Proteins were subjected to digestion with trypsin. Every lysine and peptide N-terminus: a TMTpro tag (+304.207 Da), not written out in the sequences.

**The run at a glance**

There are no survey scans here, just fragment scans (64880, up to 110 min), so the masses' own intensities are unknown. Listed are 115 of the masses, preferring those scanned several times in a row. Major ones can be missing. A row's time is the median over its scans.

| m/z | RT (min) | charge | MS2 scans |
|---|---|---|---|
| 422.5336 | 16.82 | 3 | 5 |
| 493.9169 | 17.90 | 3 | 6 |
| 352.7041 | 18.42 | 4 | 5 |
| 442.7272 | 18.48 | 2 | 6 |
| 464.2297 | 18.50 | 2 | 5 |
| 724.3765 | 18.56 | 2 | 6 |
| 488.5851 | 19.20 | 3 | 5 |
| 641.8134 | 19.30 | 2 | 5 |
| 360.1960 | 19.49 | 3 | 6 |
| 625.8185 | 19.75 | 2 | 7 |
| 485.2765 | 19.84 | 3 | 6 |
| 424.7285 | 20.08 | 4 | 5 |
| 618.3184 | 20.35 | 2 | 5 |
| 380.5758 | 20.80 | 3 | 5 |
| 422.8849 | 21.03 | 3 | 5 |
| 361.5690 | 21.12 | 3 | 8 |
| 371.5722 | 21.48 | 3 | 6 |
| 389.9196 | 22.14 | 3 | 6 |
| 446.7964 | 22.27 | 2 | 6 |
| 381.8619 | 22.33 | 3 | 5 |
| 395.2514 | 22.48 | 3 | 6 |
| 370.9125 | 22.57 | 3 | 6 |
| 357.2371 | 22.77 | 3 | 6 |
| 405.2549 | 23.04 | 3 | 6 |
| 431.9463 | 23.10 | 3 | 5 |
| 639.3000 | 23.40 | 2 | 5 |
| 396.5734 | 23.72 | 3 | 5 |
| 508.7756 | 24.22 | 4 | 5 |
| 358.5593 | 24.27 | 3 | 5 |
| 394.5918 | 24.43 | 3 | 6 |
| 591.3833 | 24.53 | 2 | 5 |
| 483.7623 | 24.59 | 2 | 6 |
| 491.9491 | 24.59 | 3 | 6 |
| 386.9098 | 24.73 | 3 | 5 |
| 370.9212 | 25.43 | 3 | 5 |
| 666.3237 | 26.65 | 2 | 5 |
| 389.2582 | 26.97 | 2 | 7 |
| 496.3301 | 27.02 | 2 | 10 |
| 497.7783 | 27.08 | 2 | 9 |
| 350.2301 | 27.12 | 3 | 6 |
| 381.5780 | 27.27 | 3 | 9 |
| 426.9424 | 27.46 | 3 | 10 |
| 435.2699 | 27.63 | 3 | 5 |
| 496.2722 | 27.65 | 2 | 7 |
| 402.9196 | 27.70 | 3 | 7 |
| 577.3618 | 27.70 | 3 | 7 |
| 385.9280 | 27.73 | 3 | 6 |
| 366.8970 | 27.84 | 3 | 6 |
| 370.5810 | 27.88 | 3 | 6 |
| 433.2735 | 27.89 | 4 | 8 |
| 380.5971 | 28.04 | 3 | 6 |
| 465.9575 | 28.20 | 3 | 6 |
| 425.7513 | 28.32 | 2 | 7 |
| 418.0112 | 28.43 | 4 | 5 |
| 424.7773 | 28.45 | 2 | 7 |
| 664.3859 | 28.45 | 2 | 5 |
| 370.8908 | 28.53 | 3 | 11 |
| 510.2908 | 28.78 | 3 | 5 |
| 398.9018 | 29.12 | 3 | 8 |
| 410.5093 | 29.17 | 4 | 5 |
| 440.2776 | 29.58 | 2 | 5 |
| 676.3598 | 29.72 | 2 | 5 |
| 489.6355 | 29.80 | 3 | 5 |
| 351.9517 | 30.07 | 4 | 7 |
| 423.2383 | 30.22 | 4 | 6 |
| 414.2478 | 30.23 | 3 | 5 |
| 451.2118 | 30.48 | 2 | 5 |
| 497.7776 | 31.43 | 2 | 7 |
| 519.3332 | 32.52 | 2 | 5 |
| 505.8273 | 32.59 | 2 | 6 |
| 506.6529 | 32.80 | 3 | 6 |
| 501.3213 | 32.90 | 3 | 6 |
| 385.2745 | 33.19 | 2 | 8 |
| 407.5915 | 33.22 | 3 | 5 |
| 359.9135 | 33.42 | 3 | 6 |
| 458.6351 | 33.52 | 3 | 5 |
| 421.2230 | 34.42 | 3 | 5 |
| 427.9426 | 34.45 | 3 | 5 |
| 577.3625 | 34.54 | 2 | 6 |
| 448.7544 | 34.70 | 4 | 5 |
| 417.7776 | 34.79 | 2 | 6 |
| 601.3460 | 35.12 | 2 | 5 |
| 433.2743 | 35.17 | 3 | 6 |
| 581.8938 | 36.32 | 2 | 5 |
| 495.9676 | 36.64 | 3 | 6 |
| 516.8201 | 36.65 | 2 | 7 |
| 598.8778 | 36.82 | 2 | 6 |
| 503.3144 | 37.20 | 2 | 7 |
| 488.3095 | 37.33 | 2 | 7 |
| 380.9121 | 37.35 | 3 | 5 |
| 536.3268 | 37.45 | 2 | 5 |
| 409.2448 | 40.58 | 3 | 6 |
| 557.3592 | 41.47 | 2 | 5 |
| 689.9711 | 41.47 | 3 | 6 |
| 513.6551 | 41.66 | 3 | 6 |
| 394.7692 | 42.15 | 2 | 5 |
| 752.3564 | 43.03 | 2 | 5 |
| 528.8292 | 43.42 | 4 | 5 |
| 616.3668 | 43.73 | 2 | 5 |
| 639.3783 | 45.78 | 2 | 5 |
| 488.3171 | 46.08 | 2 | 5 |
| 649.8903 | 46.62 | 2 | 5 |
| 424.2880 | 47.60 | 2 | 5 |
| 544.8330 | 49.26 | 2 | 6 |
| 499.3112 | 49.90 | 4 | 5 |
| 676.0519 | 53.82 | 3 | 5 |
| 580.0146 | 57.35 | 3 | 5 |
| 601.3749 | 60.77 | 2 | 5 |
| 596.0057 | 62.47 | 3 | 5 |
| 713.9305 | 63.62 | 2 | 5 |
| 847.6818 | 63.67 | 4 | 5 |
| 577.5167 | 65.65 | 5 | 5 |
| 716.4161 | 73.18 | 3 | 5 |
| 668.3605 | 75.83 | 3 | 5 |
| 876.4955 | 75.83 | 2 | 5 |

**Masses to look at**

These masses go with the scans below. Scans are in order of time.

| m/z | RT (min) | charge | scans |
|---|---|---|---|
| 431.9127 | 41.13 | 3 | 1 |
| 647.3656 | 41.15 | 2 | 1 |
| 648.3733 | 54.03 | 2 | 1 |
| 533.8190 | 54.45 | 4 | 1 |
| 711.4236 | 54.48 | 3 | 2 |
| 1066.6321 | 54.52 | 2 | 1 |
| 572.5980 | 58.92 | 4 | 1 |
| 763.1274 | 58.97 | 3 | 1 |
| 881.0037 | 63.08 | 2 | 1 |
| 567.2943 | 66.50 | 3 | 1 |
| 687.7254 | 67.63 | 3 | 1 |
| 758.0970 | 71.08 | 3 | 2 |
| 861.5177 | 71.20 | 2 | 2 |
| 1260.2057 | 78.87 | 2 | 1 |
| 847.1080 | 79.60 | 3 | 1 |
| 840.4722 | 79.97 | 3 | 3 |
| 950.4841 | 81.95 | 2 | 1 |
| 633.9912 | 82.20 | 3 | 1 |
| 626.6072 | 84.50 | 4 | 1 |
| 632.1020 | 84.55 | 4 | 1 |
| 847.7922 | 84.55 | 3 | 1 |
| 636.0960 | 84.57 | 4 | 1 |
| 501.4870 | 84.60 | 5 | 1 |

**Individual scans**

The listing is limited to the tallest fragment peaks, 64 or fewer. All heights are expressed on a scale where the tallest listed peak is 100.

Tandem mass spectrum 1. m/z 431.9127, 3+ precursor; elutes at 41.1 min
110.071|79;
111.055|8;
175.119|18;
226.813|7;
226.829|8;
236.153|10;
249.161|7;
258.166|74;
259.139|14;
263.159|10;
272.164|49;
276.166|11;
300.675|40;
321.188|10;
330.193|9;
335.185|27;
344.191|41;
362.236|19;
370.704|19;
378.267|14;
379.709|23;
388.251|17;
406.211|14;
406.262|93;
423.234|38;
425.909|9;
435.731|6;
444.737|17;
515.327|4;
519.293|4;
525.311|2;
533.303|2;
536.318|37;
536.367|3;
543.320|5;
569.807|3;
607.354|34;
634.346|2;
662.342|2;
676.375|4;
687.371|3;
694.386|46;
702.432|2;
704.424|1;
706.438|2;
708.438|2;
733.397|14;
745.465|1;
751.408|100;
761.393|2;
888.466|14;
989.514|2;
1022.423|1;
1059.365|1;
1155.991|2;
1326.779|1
Peptide call: THGSALFTR, 0.99
Fragment matches:
110.07,H immonium
175.12,y1
259.14,y2-17
263.16,b2-18(2+)
272.16,b2(2+)
276.17,y2
300.68,b3(2+)
335.19,b4-18(2+)
344.19,b4(2+)
370.70,b5-18(2+)
378.27,a1
379.71,b5(2+)
406.21,y3-17
406.26,b1
423.23,y3
425.91,precursor-18(3+)
435.73,y8-18(2+)
444.74,y8(2+)
515.33,a2
519.29,y4-17
525.31,b2-18
536.32,y4
543.32,b2
607.35,y5
676.38,y6-18
687.37,b4
694.39,y6
733.40,y7-18
751.41,y7
888.47,y8

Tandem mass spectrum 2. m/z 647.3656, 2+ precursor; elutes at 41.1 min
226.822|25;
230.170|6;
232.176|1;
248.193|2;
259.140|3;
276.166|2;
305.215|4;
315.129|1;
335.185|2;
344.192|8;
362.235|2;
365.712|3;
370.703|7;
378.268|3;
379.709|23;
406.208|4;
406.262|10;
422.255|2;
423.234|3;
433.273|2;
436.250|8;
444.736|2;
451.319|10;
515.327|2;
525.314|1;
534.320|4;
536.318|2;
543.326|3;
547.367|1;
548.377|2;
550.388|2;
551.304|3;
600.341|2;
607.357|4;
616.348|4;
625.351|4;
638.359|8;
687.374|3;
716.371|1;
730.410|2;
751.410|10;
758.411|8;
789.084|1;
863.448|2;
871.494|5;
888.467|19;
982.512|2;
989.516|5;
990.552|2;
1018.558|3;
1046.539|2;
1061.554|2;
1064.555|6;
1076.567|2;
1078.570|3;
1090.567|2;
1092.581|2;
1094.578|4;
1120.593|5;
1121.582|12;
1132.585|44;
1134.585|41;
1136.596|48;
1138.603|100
The same neutral mass as scan 1, in a different charge state and at about the same time. Shared peaks include scan 1's b5(2+), y2, y3, y4, y5, y7, y8 and y8(2+).
Peptide call: THGSALFTR, 0.99
Fragment matches:
259.14,y2-17
276.17,y2
305.22,whole tag
335.19,b4-18(2+)
344.19,b4(2+)
370.70,b5-18(2+)
378.27,a1
379.71,b5(2+)
406.21,y3-17
406.26,b1
423.23,y3
436.25,b6(2+)
444.74,y8(2+)
515.33,a2
525.31,b2-18
536.32,y4
543.33,b2
551.30,b8-18(2+)
600.34,b3
607.36,y5
638.36,precursor-18(2+)
687.37,b4
751.41,y7
758.41,b5
871.49,b6
888.47,y8
1018.56,b7

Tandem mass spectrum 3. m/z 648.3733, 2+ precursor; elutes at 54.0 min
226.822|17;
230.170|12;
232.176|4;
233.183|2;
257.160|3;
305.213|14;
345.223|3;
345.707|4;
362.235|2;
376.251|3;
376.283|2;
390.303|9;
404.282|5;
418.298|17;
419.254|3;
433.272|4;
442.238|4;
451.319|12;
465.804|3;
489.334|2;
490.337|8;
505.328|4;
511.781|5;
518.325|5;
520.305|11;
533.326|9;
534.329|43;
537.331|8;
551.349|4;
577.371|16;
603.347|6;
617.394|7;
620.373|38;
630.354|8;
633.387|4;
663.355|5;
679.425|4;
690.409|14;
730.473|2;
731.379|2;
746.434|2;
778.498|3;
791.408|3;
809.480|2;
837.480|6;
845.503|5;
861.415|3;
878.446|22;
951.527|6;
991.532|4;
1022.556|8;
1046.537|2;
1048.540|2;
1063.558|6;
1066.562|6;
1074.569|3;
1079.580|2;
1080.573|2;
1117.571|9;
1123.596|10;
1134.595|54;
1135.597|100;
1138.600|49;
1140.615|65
Peptide call: ISQGFNAVR, 0.99
Fragment matches:
257.16,y2-17
305.21,whole tag
345.22,y3
390.30,a1
418.30,b1
442.24,y4-17
505.33,b2
633.39,b3
663.36,y6
690.41,b4
791.41,y7
809.48,a5
837.48,b5
861.42,y8-17
878.45,y8
951.53,b6
1022.56,b7

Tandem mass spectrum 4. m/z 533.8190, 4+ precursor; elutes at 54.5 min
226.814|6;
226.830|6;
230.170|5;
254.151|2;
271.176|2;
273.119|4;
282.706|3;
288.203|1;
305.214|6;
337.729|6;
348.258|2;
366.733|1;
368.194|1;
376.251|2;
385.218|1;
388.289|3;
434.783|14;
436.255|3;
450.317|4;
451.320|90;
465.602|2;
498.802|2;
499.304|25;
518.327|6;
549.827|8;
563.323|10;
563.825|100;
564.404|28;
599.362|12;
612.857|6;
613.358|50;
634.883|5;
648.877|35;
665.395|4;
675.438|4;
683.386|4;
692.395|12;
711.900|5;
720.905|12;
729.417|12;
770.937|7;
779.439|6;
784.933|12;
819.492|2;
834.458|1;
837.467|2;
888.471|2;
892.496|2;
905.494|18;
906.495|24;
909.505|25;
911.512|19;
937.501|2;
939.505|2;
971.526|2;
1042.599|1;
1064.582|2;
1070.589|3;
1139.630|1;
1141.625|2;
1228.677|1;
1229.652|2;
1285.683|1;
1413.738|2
Peptide call: MKEEVASGQIK, 0.99
Fragment matches:
273.12,internal-SGQ
282.71,y2(2+)
305.21,whole tag
366.73,y4-17(2+)
434.78,b2(2+)
436.26,b1
451.32,y1
499.30,b3(2+)
563.83,b4(2+)
564.40,y2
613.36,b5(2+)
648.88,b6(2+)
675.44,y3-17
683.39,b7-18(2+)
692.40,b7(2+)
711.90,b8-18(2+)
720.91,b8(2+)
784.93,b9(2+)
819.49,y5-17

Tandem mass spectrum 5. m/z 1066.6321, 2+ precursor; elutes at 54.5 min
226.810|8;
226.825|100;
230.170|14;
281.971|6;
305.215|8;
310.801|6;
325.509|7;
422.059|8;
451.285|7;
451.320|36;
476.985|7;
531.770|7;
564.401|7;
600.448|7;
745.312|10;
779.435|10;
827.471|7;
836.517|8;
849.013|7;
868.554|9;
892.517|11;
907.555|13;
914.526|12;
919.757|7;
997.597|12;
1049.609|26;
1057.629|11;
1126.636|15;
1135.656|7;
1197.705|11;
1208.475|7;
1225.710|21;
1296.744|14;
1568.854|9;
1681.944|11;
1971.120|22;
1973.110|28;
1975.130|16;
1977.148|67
Peptide call: MKEEVASGQIK, 0.99
Fragment matches:
305.22,whole tag
451.32,y1
564.40,y2
836.52,y5
849.01,y10(2+)
868.55,b2
907.56,y6
997.60,b3
1057.63,precursor-18(2+)
1126.64,b4
1135.66,y8
1197.71,a5
1225.71,b5
1296.74,b6
1568.85,b9
1681.94,b10

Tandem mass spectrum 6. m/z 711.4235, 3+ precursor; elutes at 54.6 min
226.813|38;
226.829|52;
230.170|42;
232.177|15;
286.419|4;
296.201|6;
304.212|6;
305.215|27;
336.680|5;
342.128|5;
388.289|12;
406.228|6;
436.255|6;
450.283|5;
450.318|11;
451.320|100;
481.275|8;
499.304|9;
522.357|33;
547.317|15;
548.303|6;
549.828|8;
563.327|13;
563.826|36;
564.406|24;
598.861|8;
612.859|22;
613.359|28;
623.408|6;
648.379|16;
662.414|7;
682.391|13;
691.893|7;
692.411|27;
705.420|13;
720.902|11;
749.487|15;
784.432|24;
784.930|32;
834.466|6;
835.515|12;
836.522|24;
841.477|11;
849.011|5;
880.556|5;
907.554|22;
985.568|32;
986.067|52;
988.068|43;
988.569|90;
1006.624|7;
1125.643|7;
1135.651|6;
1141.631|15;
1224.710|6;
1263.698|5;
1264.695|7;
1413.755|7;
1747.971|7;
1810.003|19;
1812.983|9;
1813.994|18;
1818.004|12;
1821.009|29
Same neutral mass as scan 5, at another charge and at about the same time. Recurring here: that scan's y1, y2, y5, y6, y8 and y10(2+).
Peptide call: MKEEVASGQIK, 0.99
Fragment matches:
305.22,whole tag
436.26,b1
451.32,y1
499.30,b3(2+)
563.83,b4(2+)
564.41,y2
613.36,b5(2+)
705.42,precursor-18(3+)
720.90,b8(2+)
749.49,y4
784.93,b9(2+)
836.52,y5
841.48,b10(2+)
849.01,y10(2+)
907.55,y6
1006.62,y7
1135.65,y8
1264.70,y9

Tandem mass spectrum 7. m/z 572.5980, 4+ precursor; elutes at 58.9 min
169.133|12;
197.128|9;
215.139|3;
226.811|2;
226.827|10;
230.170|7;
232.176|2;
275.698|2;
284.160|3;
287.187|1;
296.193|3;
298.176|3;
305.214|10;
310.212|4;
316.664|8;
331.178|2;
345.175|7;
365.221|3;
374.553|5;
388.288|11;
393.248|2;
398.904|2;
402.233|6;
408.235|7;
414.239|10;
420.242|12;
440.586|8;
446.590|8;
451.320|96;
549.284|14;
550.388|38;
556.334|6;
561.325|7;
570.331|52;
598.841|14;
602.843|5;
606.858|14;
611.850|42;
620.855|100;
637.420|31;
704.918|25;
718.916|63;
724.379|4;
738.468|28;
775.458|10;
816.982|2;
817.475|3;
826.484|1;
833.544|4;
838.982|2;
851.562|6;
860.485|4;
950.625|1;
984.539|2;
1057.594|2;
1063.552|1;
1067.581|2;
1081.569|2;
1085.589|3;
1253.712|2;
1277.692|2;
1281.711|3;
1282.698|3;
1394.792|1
Peptide call: DETGKTPVLTSVK, 0.99
Fragment matches:
169.13,internal-PV-28
197.13,internal-PV
215.14,internal-LT
275.70,y2(2+)
298.18,internal-TPV
305.21,whole tag
310.21,y3-18(2+)
420.24,b1
451.32,y1
549.28,b2
550.39,y2
561.33,b5-18(2+)
570.33,b5(2+)
611.85,b6-18(2+)
620.86,b6(2+)
637.42,y3
718.92,b8(2+)
738.47,y4
775.46,b9(2+)
816.98,b10-18(2+)
817.48,b10-17(2+)
833.54,y5-18
860.49,b11-18(2+)
950.63,y6

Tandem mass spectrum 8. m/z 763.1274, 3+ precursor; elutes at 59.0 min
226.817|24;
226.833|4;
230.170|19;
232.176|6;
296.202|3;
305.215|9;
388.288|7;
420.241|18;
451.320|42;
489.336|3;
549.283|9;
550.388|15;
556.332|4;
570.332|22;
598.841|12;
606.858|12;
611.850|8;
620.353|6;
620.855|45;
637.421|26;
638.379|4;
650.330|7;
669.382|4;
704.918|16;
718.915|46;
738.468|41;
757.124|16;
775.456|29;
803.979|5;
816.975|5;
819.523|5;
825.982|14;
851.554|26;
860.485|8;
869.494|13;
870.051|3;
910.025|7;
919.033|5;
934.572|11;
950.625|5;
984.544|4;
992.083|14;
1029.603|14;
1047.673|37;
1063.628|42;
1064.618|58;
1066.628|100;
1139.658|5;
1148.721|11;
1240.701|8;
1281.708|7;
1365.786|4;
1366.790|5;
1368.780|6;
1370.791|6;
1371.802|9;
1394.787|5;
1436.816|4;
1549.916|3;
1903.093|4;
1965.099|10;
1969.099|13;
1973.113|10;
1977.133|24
The same neutral mass as scan 7, in a different charge state and at about the same time. Recurring here: that scan's b6(2+), b8(2+), b9(2+), y1, y2, y3, y4 and y6.
Peptide call: DETGKTPVLTSVK, 0.99
Fragment matches:
305.22,whole tag
420.24,b1
451.32,y1
549.28,b2
550.39,y2
570.33,b5(2+)
611.85,b6-18(2+)
620.86,b6(2+)
637.42,y3
650.33,b3
669.38,b7(2+)
718.92,b8(2+)
738.47,y4
757.12,precursor-18(3+)
775.46,b9(2+)
816.98,b10-18(2+)
819.52,y10(2+)
825.98,b10(2+)
851.55,y5
860.49,b11-18(2+)
869.49,b11(2+)
870.05,y11(2+)
910.03,b12-18(2+)
919.03,b12(2+)
934.57,y12(2+)
950.63,y6
1047.67,y7
1139.66,b5
1148.72,y8
1240.70,b6
1436.82,b8
1549.92,b9

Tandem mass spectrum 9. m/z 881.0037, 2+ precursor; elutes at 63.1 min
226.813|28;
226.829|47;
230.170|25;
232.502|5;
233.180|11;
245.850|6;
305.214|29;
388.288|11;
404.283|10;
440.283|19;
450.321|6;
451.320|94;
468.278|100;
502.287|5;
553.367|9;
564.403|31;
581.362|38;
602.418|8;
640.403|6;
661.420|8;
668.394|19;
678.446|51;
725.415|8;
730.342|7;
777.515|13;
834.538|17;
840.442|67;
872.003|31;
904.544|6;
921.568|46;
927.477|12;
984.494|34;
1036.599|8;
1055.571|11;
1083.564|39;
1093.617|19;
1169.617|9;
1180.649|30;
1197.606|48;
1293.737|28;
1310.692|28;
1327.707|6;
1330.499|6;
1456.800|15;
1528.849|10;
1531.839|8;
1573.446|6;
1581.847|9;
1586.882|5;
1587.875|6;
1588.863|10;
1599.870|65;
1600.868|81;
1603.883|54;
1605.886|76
Peptide call: YLSGDSGVNIK, 0.99
Fragment matches:
305.21,whole tag
440.28,a1
451.32,y1
468.28,b1
553.37,a2
564.40,y2
581.36,b2
640.40,a3
661.42,y3-17
668.39,b3
678.45,y3
725.42,b4
777.52,y4
834.54,y5
840.44,b5
872.00,precursor-18(2+)
904.54,y6-17
921.57,y6
927.48,b6
984.49,b7
1036.60,y7
1055.57,a8
1083.56,b8
1093.62,y8
1169.62,a9
1180.65,y9
1197.61,b9
1293.74,y10
1310.69,b10

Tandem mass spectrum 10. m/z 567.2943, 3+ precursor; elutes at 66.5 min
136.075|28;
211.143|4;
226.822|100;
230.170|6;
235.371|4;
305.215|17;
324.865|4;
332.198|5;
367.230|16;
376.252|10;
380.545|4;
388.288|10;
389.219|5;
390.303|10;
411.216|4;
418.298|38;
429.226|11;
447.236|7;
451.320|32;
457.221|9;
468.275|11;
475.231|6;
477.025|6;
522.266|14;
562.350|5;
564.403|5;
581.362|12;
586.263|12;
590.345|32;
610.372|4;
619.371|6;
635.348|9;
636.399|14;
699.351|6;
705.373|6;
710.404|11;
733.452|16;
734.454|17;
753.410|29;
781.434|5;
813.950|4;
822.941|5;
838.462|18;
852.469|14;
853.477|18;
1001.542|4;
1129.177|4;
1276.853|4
Peptide call: LYEAGYITYM(+15.99)R, 0.99
Fragment matches:
136.08,Y immonium
305.22,whole tag
390.30,a1
418.30,b1
522.27,y4-64
581.36,b2
586.26,y4
635.35,y5-64
699.35,y5
710.40,b3
781.43,b4
838.46,b5

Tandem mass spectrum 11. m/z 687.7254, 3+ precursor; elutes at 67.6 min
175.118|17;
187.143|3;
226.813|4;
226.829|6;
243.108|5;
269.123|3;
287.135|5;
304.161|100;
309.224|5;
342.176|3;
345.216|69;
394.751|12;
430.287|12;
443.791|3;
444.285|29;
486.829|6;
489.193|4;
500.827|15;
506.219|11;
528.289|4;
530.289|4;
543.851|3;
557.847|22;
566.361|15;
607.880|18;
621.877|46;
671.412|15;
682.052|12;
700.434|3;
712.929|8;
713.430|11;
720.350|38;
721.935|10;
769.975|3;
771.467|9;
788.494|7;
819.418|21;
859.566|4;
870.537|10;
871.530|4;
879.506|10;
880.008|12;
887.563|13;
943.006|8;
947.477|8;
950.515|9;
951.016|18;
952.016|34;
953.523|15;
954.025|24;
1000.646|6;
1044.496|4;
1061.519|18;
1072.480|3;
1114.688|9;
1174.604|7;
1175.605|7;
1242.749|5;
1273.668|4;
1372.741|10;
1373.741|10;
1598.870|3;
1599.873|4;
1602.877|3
Peptide call: RIDVVINQVTISDER, 0.99
Fragment matches:
175.12,y1
243.11,internal-NQ
287.14,y2-17
304.16,y2
342.18,internal-NQV
345.22,b3(2+)
394.75,b4(2+)
444.29,b5(2+)
489.19,y4-17
500.83,b6(2+)
506.22,y4
557.85,b7(2+)
621.88,b8(2+)
671.41,b9(2+)
682.05,precursor-17(3+)
712.93,b10-18(2+)
713.43,b10-18(2+) iso1
720.35,y6
721.94,b10(2+)
771.47,b4-17
788.49,b4
819.42,y7
859.57,a5
870.54,b5-17
879.51,b13(2+)
880.01,b13(2+) iso1
887.56,b5
947.48,y8
1000.65,b6
1044.50,y9-17
1061.52,y9
1114.69,b7
1174.60,y10
1175.61,y10 iso1
1242.75,b8
1273.67,y11
1372.74,y12
1373.74,y12 iso1

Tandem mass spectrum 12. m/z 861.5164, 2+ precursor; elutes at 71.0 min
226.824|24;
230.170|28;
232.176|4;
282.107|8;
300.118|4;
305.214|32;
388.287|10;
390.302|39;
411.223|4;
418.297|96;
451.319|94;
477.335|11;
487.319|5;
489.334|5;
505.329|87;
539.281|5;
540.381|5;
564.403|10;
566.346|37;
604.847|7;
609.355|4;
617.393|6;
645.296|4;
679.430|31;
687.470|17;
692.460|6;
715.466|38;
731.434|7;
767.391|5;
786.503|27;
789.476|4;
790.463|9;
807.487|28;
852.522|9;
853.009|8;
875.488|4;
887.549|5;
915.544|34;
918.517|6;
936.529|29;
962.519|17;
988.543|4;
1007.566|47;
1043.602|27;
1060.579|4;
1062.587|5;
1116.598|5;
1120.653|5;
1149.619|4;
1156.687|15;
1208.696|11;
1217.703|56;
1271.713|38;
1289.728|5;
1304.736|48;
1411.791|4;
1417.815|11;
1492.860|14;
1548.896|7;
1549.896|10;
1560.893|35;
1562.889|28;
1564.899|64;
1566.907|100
Peptide call: LSPIAEQLDK, 0.99
Fragment matches:
305.21,whole tag
390.30,a1
411.22,internal-PIAE
418.30,b1
451.32,y1
477.34,a2
487.32,b2-18
505.33,b2
539.28,internal-PIAEQ
566.35,y2
609.36,y8(2+)
679.43,y3
687.47,a4
715.47,b4
786.50,b5
789.48,y4-18
790.46,y4-17
807.49,y4
853.01,precursor-17(2+)
887.55,a6
915.54,b6
918.52,y5-18
936.53,y5
1007.57,y6
1043.60,b7
1120.65,y7
1156.69,b8
1217.70,y8
1271.71,b9
1304.74,y9
Probably co-isolated: LAQNSGSPDSIPGSFQQIK (3+, m/z 861.47): b2 489.33, y2 564.40, b3 617.39, y3 692.46, b4 731.43, b6 875.49, b7 962.52, y8 1208.70

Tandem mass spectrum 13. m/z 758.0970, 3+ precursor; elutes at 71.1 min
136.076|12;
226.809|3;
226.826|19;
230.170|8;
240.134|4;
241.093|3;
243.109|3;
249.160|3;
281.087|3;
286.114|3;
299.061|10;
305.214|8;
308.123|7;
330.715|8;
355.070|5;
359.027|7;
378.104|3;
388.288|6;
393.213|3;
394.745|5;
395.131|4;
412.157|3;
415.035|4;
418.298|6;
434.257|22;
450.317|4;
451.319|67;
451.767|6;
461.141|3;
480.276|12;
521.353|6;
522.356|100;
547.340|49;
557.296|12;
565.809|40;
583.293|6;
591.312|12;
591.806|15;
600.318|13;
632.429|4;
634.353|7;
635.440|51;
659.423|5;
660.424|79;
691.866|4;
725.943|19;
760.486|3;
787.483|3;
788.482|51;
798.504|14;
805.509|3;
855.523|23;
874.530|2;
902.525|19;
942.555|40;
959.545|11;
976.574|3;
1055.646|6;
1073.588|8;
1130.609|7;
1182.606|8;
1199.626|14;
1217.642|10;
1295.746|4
Peptide call: EIIQNGNGSISGYLAK, 0.99
Fragment matches:
136.08,Y immonium
243.11,internal-QN
286.11,internal-NGN
305.21,whole tag
308.12,internal-SGY
434.26,b1
451.32,y1
522.36,y2
547.34,b2
632.43,a3
635.44,y3
660.42,b3
760.49,a4
788.48,b4
798.50,y4
855.52,y5
874.53,a5
902.53,b5
942.56,y6
959.55,b6
1055.65,y7
1073.59,b7
1130.61,b8
1199.63,b9-18
1217.64,b9

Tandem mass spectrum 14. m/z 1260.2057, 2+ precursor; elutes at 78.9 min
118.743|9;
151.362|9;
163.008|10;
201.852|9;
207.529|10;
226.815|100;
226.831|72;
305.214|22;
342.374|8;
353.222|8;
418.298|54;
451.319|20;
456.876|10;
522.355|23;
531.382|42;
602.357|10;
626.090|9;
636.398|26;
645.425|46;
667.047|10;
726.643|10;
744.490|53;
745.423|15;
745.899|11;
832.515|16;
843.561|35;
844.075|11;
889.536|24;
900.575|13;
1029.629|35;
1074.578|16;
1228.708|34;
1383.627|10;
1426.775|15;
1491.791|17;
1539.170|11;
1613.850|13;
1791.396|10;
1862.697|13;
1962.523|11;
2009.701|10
Peptide call: IINVVGEPIDEM(+15.99)GPVNAK, 0.99
Fragment matches:
305.21,whole tag
418.30,b1
451.32,y1
522.36,y2
531.38,b2
636.40,y3
645.43,b3
744.49,b4
745.90,y11(2+)
832.52,y5
843.56,b5
889.54,y6
900.58,b6
1029.63,b7
1426.78,y11-64
1613.85,b12-17

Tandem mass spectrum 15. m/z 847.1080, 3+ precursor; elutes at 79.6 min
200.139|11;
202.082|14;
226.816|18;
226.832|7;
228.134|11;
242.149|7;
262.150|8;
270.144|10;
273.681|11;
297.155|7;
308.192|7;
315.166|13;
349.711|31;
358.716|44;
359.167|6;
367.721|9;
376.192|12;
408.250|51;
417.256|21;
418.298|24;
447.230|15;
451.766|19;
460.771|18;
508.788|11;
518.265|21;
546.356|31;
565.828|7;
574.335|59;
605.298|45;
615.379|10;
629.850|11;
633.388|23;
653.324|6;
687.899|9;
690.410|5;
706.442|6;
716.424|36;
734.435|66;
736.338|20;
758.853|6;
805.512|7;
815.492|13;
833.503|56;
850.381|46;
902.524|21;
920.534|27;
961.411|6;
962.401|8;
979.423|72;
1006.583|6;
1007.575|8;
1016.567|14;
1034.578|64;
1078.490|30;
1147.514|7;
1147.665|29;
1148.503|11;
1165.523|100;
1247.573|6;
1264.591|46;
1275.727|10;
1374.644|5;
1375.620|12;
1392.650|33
Peptide call: LQSTVSNIQVSVENMSAANSR, 0.99
Fragment matches:
200.14,internal-NI-28
202.08,internal-SN
228.13,internal-NI
242.15,internal-IQ
262.15,y2
297.16,internal-SNI-18
315.17,internal-SNI
359.17,y3-17
376.19,y3
418.30,b1
447.23,y4
518.27,y5
546.36,b2
605.30,y6
615.38,b3-18
633.39,b3
706.44,a4
716.42,b4-18
734.44,b4
736.34,y7
805.51,a5
815.49,b5-18
833.50,b5
850.38,y8
902.52,b6-18
920.53,b6
961.41,y9-18
962.40,y9-17
979.42,y9
1006.58,a7
1016.57,b7-18
1034.58,b7
1078.49,y10
1147.51,y11-18
1147.67,b8
1148.50,y11-17
1165.52,y11
1247.57,y12-17
1264.59,y12
1275.73,b9
1374.64,y13-18
1375.62,y13-17
1392.65,y13

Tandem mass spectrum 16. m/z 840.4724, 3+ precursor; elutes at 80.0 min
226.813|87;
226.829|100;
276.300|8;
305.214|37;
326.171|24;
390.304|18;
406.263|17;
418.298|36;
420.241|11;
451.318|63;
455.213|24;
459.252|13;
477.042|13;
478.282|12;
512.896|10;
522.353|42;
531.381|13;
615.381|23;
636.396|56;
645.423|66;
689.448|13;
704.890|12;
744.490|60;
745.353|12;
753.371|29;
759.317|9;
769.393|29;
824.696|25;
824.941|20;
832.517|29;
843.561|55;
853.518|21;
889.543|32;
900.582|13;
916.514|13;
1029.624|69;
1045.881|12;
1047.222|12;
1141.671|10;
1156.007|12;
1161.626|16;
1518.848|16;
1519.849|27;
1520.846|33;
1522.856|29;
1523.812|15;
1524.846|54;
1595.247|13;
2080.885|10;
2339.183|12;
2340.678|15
The same neutral mass as scan 14, in a different charge state. Shared peaks include that scan's b5, b6, b7, y1, y2, y3, y5 and y6.
Peptide call: IINVVGEPIDEM(+15.99)GPVNAK, 0.99
Fragment matches:
305.21,whole tag
326.17,internal-PID
390.30,a1
418.30,b1
451.32,y1
455.21,internal-EPID
522.35,y2
531.38,b2
636.40,y3
645.42,b3
744.49,b4
832.52,y5
843.56,b5
889.54,y6
900.58,b6
1029.62,b7

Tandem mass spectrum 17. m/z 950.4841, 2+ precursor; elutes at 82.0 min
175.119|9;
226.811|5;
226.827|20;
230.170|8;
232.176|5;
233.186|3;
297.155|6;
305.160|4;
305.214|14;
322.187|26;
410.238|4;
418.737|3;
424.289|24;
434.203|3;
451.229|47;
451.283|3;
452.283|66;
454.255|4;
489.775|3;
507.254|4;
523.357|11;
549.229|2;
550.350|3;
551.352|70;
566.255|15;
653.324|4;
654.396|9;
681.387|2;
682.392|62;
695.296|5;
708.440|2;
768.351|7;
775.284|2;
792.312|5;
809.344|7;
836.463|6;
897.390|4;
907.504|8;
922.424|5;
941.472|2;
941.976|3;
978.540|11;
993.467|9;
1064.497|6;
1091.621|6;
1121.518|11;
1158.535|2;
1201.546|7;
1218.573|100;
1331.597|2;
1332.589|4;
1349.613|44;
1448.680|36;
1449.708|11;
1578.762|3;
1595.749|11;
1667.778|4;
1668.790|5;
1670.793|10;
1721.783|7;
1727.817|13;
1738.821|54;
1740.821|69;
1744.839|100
Peptide call: FVMPGAALNEDEFR, 0.99
Fragment matches:
175.12,y1
297.16,internal-PGAA
305.16,y2-17
305.21,whole tag
322.19,y2
410.24,internal-PGAAL
424.29,a1
434.20,y3-17
451.23,y3
452.28,b1
523.36,a2
549.23,y4-17
551.35,b2
566.26,y4
654.40,a3
682.39,b3
695.30,y5
792.31,y6-17
809.34,y6
836.46,b5
907.50,b6
922.42,y7
941.47,precursor-18(2+)
941.98,precursor-17(2+)
978.54,b7
993.47,y8
1064.50,y9
1091.62,b8
1121.52,y10
1201.55,y11-17
1218.57,y11
1331.60,y12-18
1332.59,y12-17
1349.61,y12
1448.68,y13
1578.76,b12

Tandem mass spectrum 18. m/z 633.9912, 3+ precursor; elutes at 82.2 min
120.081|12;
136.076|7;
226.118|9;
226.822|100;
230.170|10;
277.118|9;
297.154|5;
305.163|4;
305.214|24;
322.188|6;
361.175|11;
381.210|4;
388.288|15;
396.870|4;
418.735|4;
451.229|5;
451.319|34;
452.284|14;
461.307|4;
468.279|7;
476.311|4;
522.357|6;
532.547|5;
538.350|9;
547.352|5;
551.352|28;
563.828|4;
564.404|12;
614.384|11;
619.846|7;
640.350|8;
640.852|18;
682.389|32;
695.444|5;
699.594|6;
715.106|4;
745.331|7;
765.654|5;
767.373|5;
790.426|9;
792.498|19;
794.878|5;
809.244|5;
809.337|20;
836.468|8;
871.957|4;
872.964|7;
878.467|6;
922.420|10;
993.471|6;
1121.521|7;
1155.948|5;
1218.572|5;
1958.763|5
Same neutral mass as scan 17, in a different charge state and at about the same time. Recurring here: that scan's b5, y2, y3, y6, y7, y8, y10 and y11.
Peptide call: FVMPGAALNEDEFR, 0.99
Fragment matches:
120.08,F immonium
226.12,y3(2+)
297.15,internal-PGAA
305.16,y2-17
305.21,whole tag
322.19,y2
451.23,y3
452.28,b1
551.35,b2
682.39,b3
809.34,y6
836.47,b5
922.42,y7
993.47,y8
1121.52,y10
1218.57,y11

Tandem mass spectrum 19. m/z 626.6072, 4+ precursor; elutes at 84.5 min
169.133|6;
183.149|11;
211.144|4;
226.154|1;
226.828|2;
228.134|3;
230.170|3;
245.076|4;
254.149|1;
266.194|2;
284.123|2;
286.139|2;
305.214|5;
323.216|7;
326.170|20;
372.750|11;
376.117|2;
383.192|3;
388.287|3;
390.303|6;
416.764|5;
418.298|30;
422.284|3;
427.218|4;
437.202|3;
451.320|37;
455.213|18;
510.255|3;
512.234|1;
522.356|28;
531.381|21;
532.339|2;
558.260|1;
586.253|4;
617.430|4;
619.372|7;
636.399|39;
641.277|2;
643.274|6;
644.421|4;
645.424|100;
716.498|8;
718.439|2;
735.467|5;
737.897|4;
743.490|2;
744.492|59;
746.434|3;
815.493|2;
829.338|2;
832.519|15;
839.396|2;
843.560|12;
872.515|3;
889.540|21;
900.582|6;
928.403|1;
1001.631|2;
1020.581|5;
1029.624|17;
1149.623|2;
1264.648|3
Relative to scan 16, this peptide measures about 16.00 Da lighter. Recurring here: scan 16's b5, b6, b7, y1, y2, y3, y5 and y6.
Peptide call: IINVVGEPIDEMGPVNAK, 0.99
Fragment matches:
183.15,internal-PI-28
211.14,internal-PI
228.13,internal-IN
245.08,internal-DE
254.15,internal-GPV
284.12,internal-GEP
286.14,internal-VGE
305.21,whole tag
326.17,internal-PID
376.12,internal-DEM
383.19,internal-VGEP
390.30,a1
416.76,y5(2+)
418.30,b1
451.32,y1
455.21,internal-EPID
522.36,y2
531.38,b2
586.25,internal-PIDEM
617.43,a3
619.37,y3-17
636.40,y3
643.27,internal-PIDEMG
645.42,b3
716.50,a4
718.44,y4-17
735.47,y4
737.90,y11(2+)
744.49,b4
815.49,y5-17
832.52,y5
843.56,b5
872.52,y6-17
889.54,y6
900.58,b6
1001.63,a7
1020.58,y7
1029.62,b7
1149.62,y8
1264.65,y9

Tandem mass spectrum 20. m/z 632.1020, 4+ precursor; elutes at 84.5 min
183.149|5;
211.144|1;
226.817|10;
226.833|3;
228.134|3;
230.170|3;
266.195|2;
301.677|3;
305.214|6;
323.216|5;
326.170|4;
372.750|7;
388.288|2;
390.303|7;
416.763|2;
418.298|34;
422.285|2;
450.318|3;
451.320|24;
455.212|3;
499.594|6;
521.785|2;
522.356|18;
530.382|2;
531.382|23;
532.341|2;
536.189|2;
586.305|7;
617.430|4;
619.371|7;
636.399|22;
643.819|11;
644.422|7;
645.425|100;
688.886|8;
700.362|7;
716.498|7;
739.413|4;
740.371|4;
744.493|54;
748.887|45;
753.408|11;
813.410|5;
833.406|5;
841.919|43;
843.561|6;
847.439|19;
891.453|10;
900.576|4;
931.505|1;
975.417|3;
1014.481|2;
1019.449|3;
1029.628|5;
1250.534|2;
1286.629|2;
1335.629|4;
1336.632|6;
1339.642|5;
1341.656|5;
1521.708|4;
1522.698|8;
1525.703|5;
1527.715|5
Peptide call: unidentified

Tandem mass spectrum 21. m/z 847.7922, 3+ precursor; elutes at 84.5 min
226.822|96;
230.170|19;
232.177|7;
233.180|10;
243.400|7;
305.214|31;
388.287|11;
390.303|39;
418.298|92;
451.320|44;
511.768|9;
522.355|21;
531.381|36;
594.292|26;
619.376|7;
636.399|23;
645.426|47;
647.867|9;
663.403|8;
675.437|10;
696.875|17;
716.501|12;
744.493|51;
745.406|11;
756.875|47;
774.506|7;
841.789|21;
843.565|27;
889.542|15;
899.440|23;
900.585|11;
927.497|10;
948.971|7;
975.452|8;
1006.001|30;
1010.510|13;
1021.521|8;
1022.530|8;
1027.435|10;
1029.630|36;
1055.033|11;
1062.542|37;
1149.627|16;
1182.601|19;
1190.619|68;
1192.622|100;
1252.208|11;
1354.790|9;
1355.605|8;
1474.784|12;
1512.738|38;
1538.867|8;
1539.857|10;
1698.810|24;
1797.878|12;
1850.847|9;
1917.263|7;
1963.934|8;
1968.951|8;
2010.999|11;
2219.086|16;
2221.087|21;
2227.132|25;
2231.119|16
Against scan 19, this peptide measures about 37.96 Da heavier. Recurring here: that scan's b4, b5, b6, b7, y1, y2, y3 and y6. Moved by the same mass, divided by the ion's charge: scan 19's y11(2+) to 756.88.
Peptide call: IINVVGEPIDEMGPVNAK plus a potassium ion in place of a proton (+37.956 Da), site not determined, 0.90
Fragment matches:
305.21,whole tag
390.30,a1
418.30,b1
451.32,y1
522.36,y2
531.38,b2
594.29,y8(2+)
619.38,y3-17
636.40,y3
645.43,b3
716.50,a4
744.49,b4
756.88,y11(2+)
841.79,precursor-18(3+)
843.57,b5
889.54,y6
899.44,y14(2+)
900.59,b6
948.97,y15(2+)
1006.00,y16(2+)
1029.63,b7
1062.54,y17(2+)
1354.79,b10
1512.74,y11
1698.81,y13
1797.88,y14
2011.00,y16

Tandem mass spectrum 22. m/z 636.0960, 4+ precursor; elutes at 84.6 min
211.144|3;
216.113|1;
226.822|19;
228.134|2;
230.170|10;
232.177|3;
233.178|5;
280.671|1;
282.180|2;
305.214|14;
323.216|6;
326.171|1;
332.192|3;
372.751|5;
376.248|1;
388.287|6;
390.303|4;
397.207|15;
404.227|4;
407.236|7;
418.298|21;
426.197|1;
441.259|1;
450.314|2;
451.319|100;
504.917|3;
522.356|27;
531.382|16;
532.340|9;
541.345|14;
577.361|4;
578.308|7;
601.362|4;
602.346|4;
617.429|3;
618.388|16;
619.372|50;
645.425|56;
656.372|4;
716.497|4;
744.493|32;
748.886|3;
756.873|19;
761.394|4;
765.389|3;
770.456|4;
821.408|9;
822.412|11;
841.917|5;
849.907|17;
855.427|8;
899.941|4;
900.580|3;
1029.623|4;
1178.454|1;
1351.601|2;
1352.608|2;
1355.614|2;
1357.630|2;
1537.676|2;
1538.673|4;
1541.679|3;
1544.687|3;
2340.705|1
Same neutral mass as scan 21, in a different charge state and at about the same time. A modification may sit on another residue here, which would move the fragments between the two sites. Shared peaks include scan 21's b2, b3, b4, b6, b7, y1, y2 and y11(2+).
Peptide call: IINVVGEPIDEMGPVNAK with a potassium ion in place of a proton (+37.956 Da) (unlocalised), 0.90
Fragment matches:
211.14,internal-PI
228.13,internal-IN
305.21,whole tag
390.30,a1
397.21,internal-GEPI
418.30,b1
451.32,y1
522.36,y2
531.38,b2
617.43,a3
618.39,y3-18
619.37,y3-17
645.43,b3
716.50,a4
744.49,b4
756.87,y11(2+)
849.91,y13(2+)
900.58,b6
1029.62,b7

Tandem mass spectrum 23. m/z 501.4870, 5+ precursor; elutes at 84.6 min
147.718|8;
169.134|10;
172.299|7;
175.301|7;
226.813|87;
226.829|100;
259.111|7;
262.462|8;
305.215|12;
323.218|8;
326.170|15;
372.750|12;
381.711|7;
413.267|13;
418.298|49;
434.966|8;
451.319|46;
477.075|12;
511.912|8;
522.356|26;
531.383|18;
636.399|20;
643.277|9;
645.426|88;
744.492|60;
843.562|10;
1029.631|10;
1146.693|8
The same neutral mass as scan 19, at another charge and at about the same time. Shared peaks include scan 19's b2, b3, b4, b5, b7, y1, y2 and y3.
Peptide call: IINVVGEPIDEMGPVNAK, 0.99
Fragment matches:
305.22,whole tag
326.17,internal-PID
418.30,b1
451.32,y1
522.36,y2
531.38,b2
636.40,y3
643.28,internal-PIDEMG
645.43,b3
744.49,b4
843.56,b5
1029.63,b7

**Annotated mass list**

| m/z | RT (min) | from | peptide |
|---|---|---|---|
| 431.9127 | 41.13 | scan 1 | THGSALFTR |
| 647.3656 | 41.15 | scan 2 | THGSALFTR |
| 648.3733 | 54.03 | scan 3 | ISQGFNAVR |
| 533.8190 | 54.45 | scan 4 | MKEEVASGQIK |
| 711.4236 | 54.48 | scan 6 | MKEEVASGQIK |
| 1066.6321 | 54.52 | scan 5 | MKEEVASGQIK |
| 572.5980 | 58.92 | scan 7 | DETGKTPVLTSVK |
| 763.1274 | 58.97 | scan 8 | DETGKTPVLTSVK |
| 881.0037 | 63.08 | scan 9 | YLSGDSGVNIK |
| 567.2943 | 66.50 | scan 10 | LYEAGYITYM(+15.99)R |
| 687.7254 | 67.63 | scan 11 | RIDVVINQVTISDER |
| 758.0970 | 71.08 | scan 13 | EIIQNGNGSISGYLAK |
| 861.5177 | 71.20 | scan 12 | LSPIAEQLDK |
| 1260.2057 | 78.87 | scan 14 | IINVVGEPIDEM(+15.99)GPVNAK |
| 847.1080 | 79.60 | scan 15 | LQSTVSNIQVSVENMSAANSR |
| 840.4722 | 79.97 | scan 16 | IINVVGEPIDEM(+15.99)GPVNAK |
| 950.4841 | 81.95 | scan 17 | FVMPGAALNEDEFR |
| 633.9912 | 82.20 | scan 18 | FVMPGAALNEDEFR |
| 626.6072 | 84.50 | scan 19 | IINVVGEPIDEMGPVNAK |
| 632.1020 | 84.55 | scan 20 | unlabelled |
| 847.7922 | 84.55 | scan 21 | IINVVGEPIDEMGPVNAK with a potassium ion in place of a proton (+37.956 Da); the site is not settled |
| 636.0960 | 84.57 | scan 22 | IINVVGEPIDEMGPVNAK with a potassium ion in place of a proton (+37.956 Da) (unlocalised) |
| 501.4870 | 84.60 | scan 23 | IINVVGEPIDEMGPVNAK |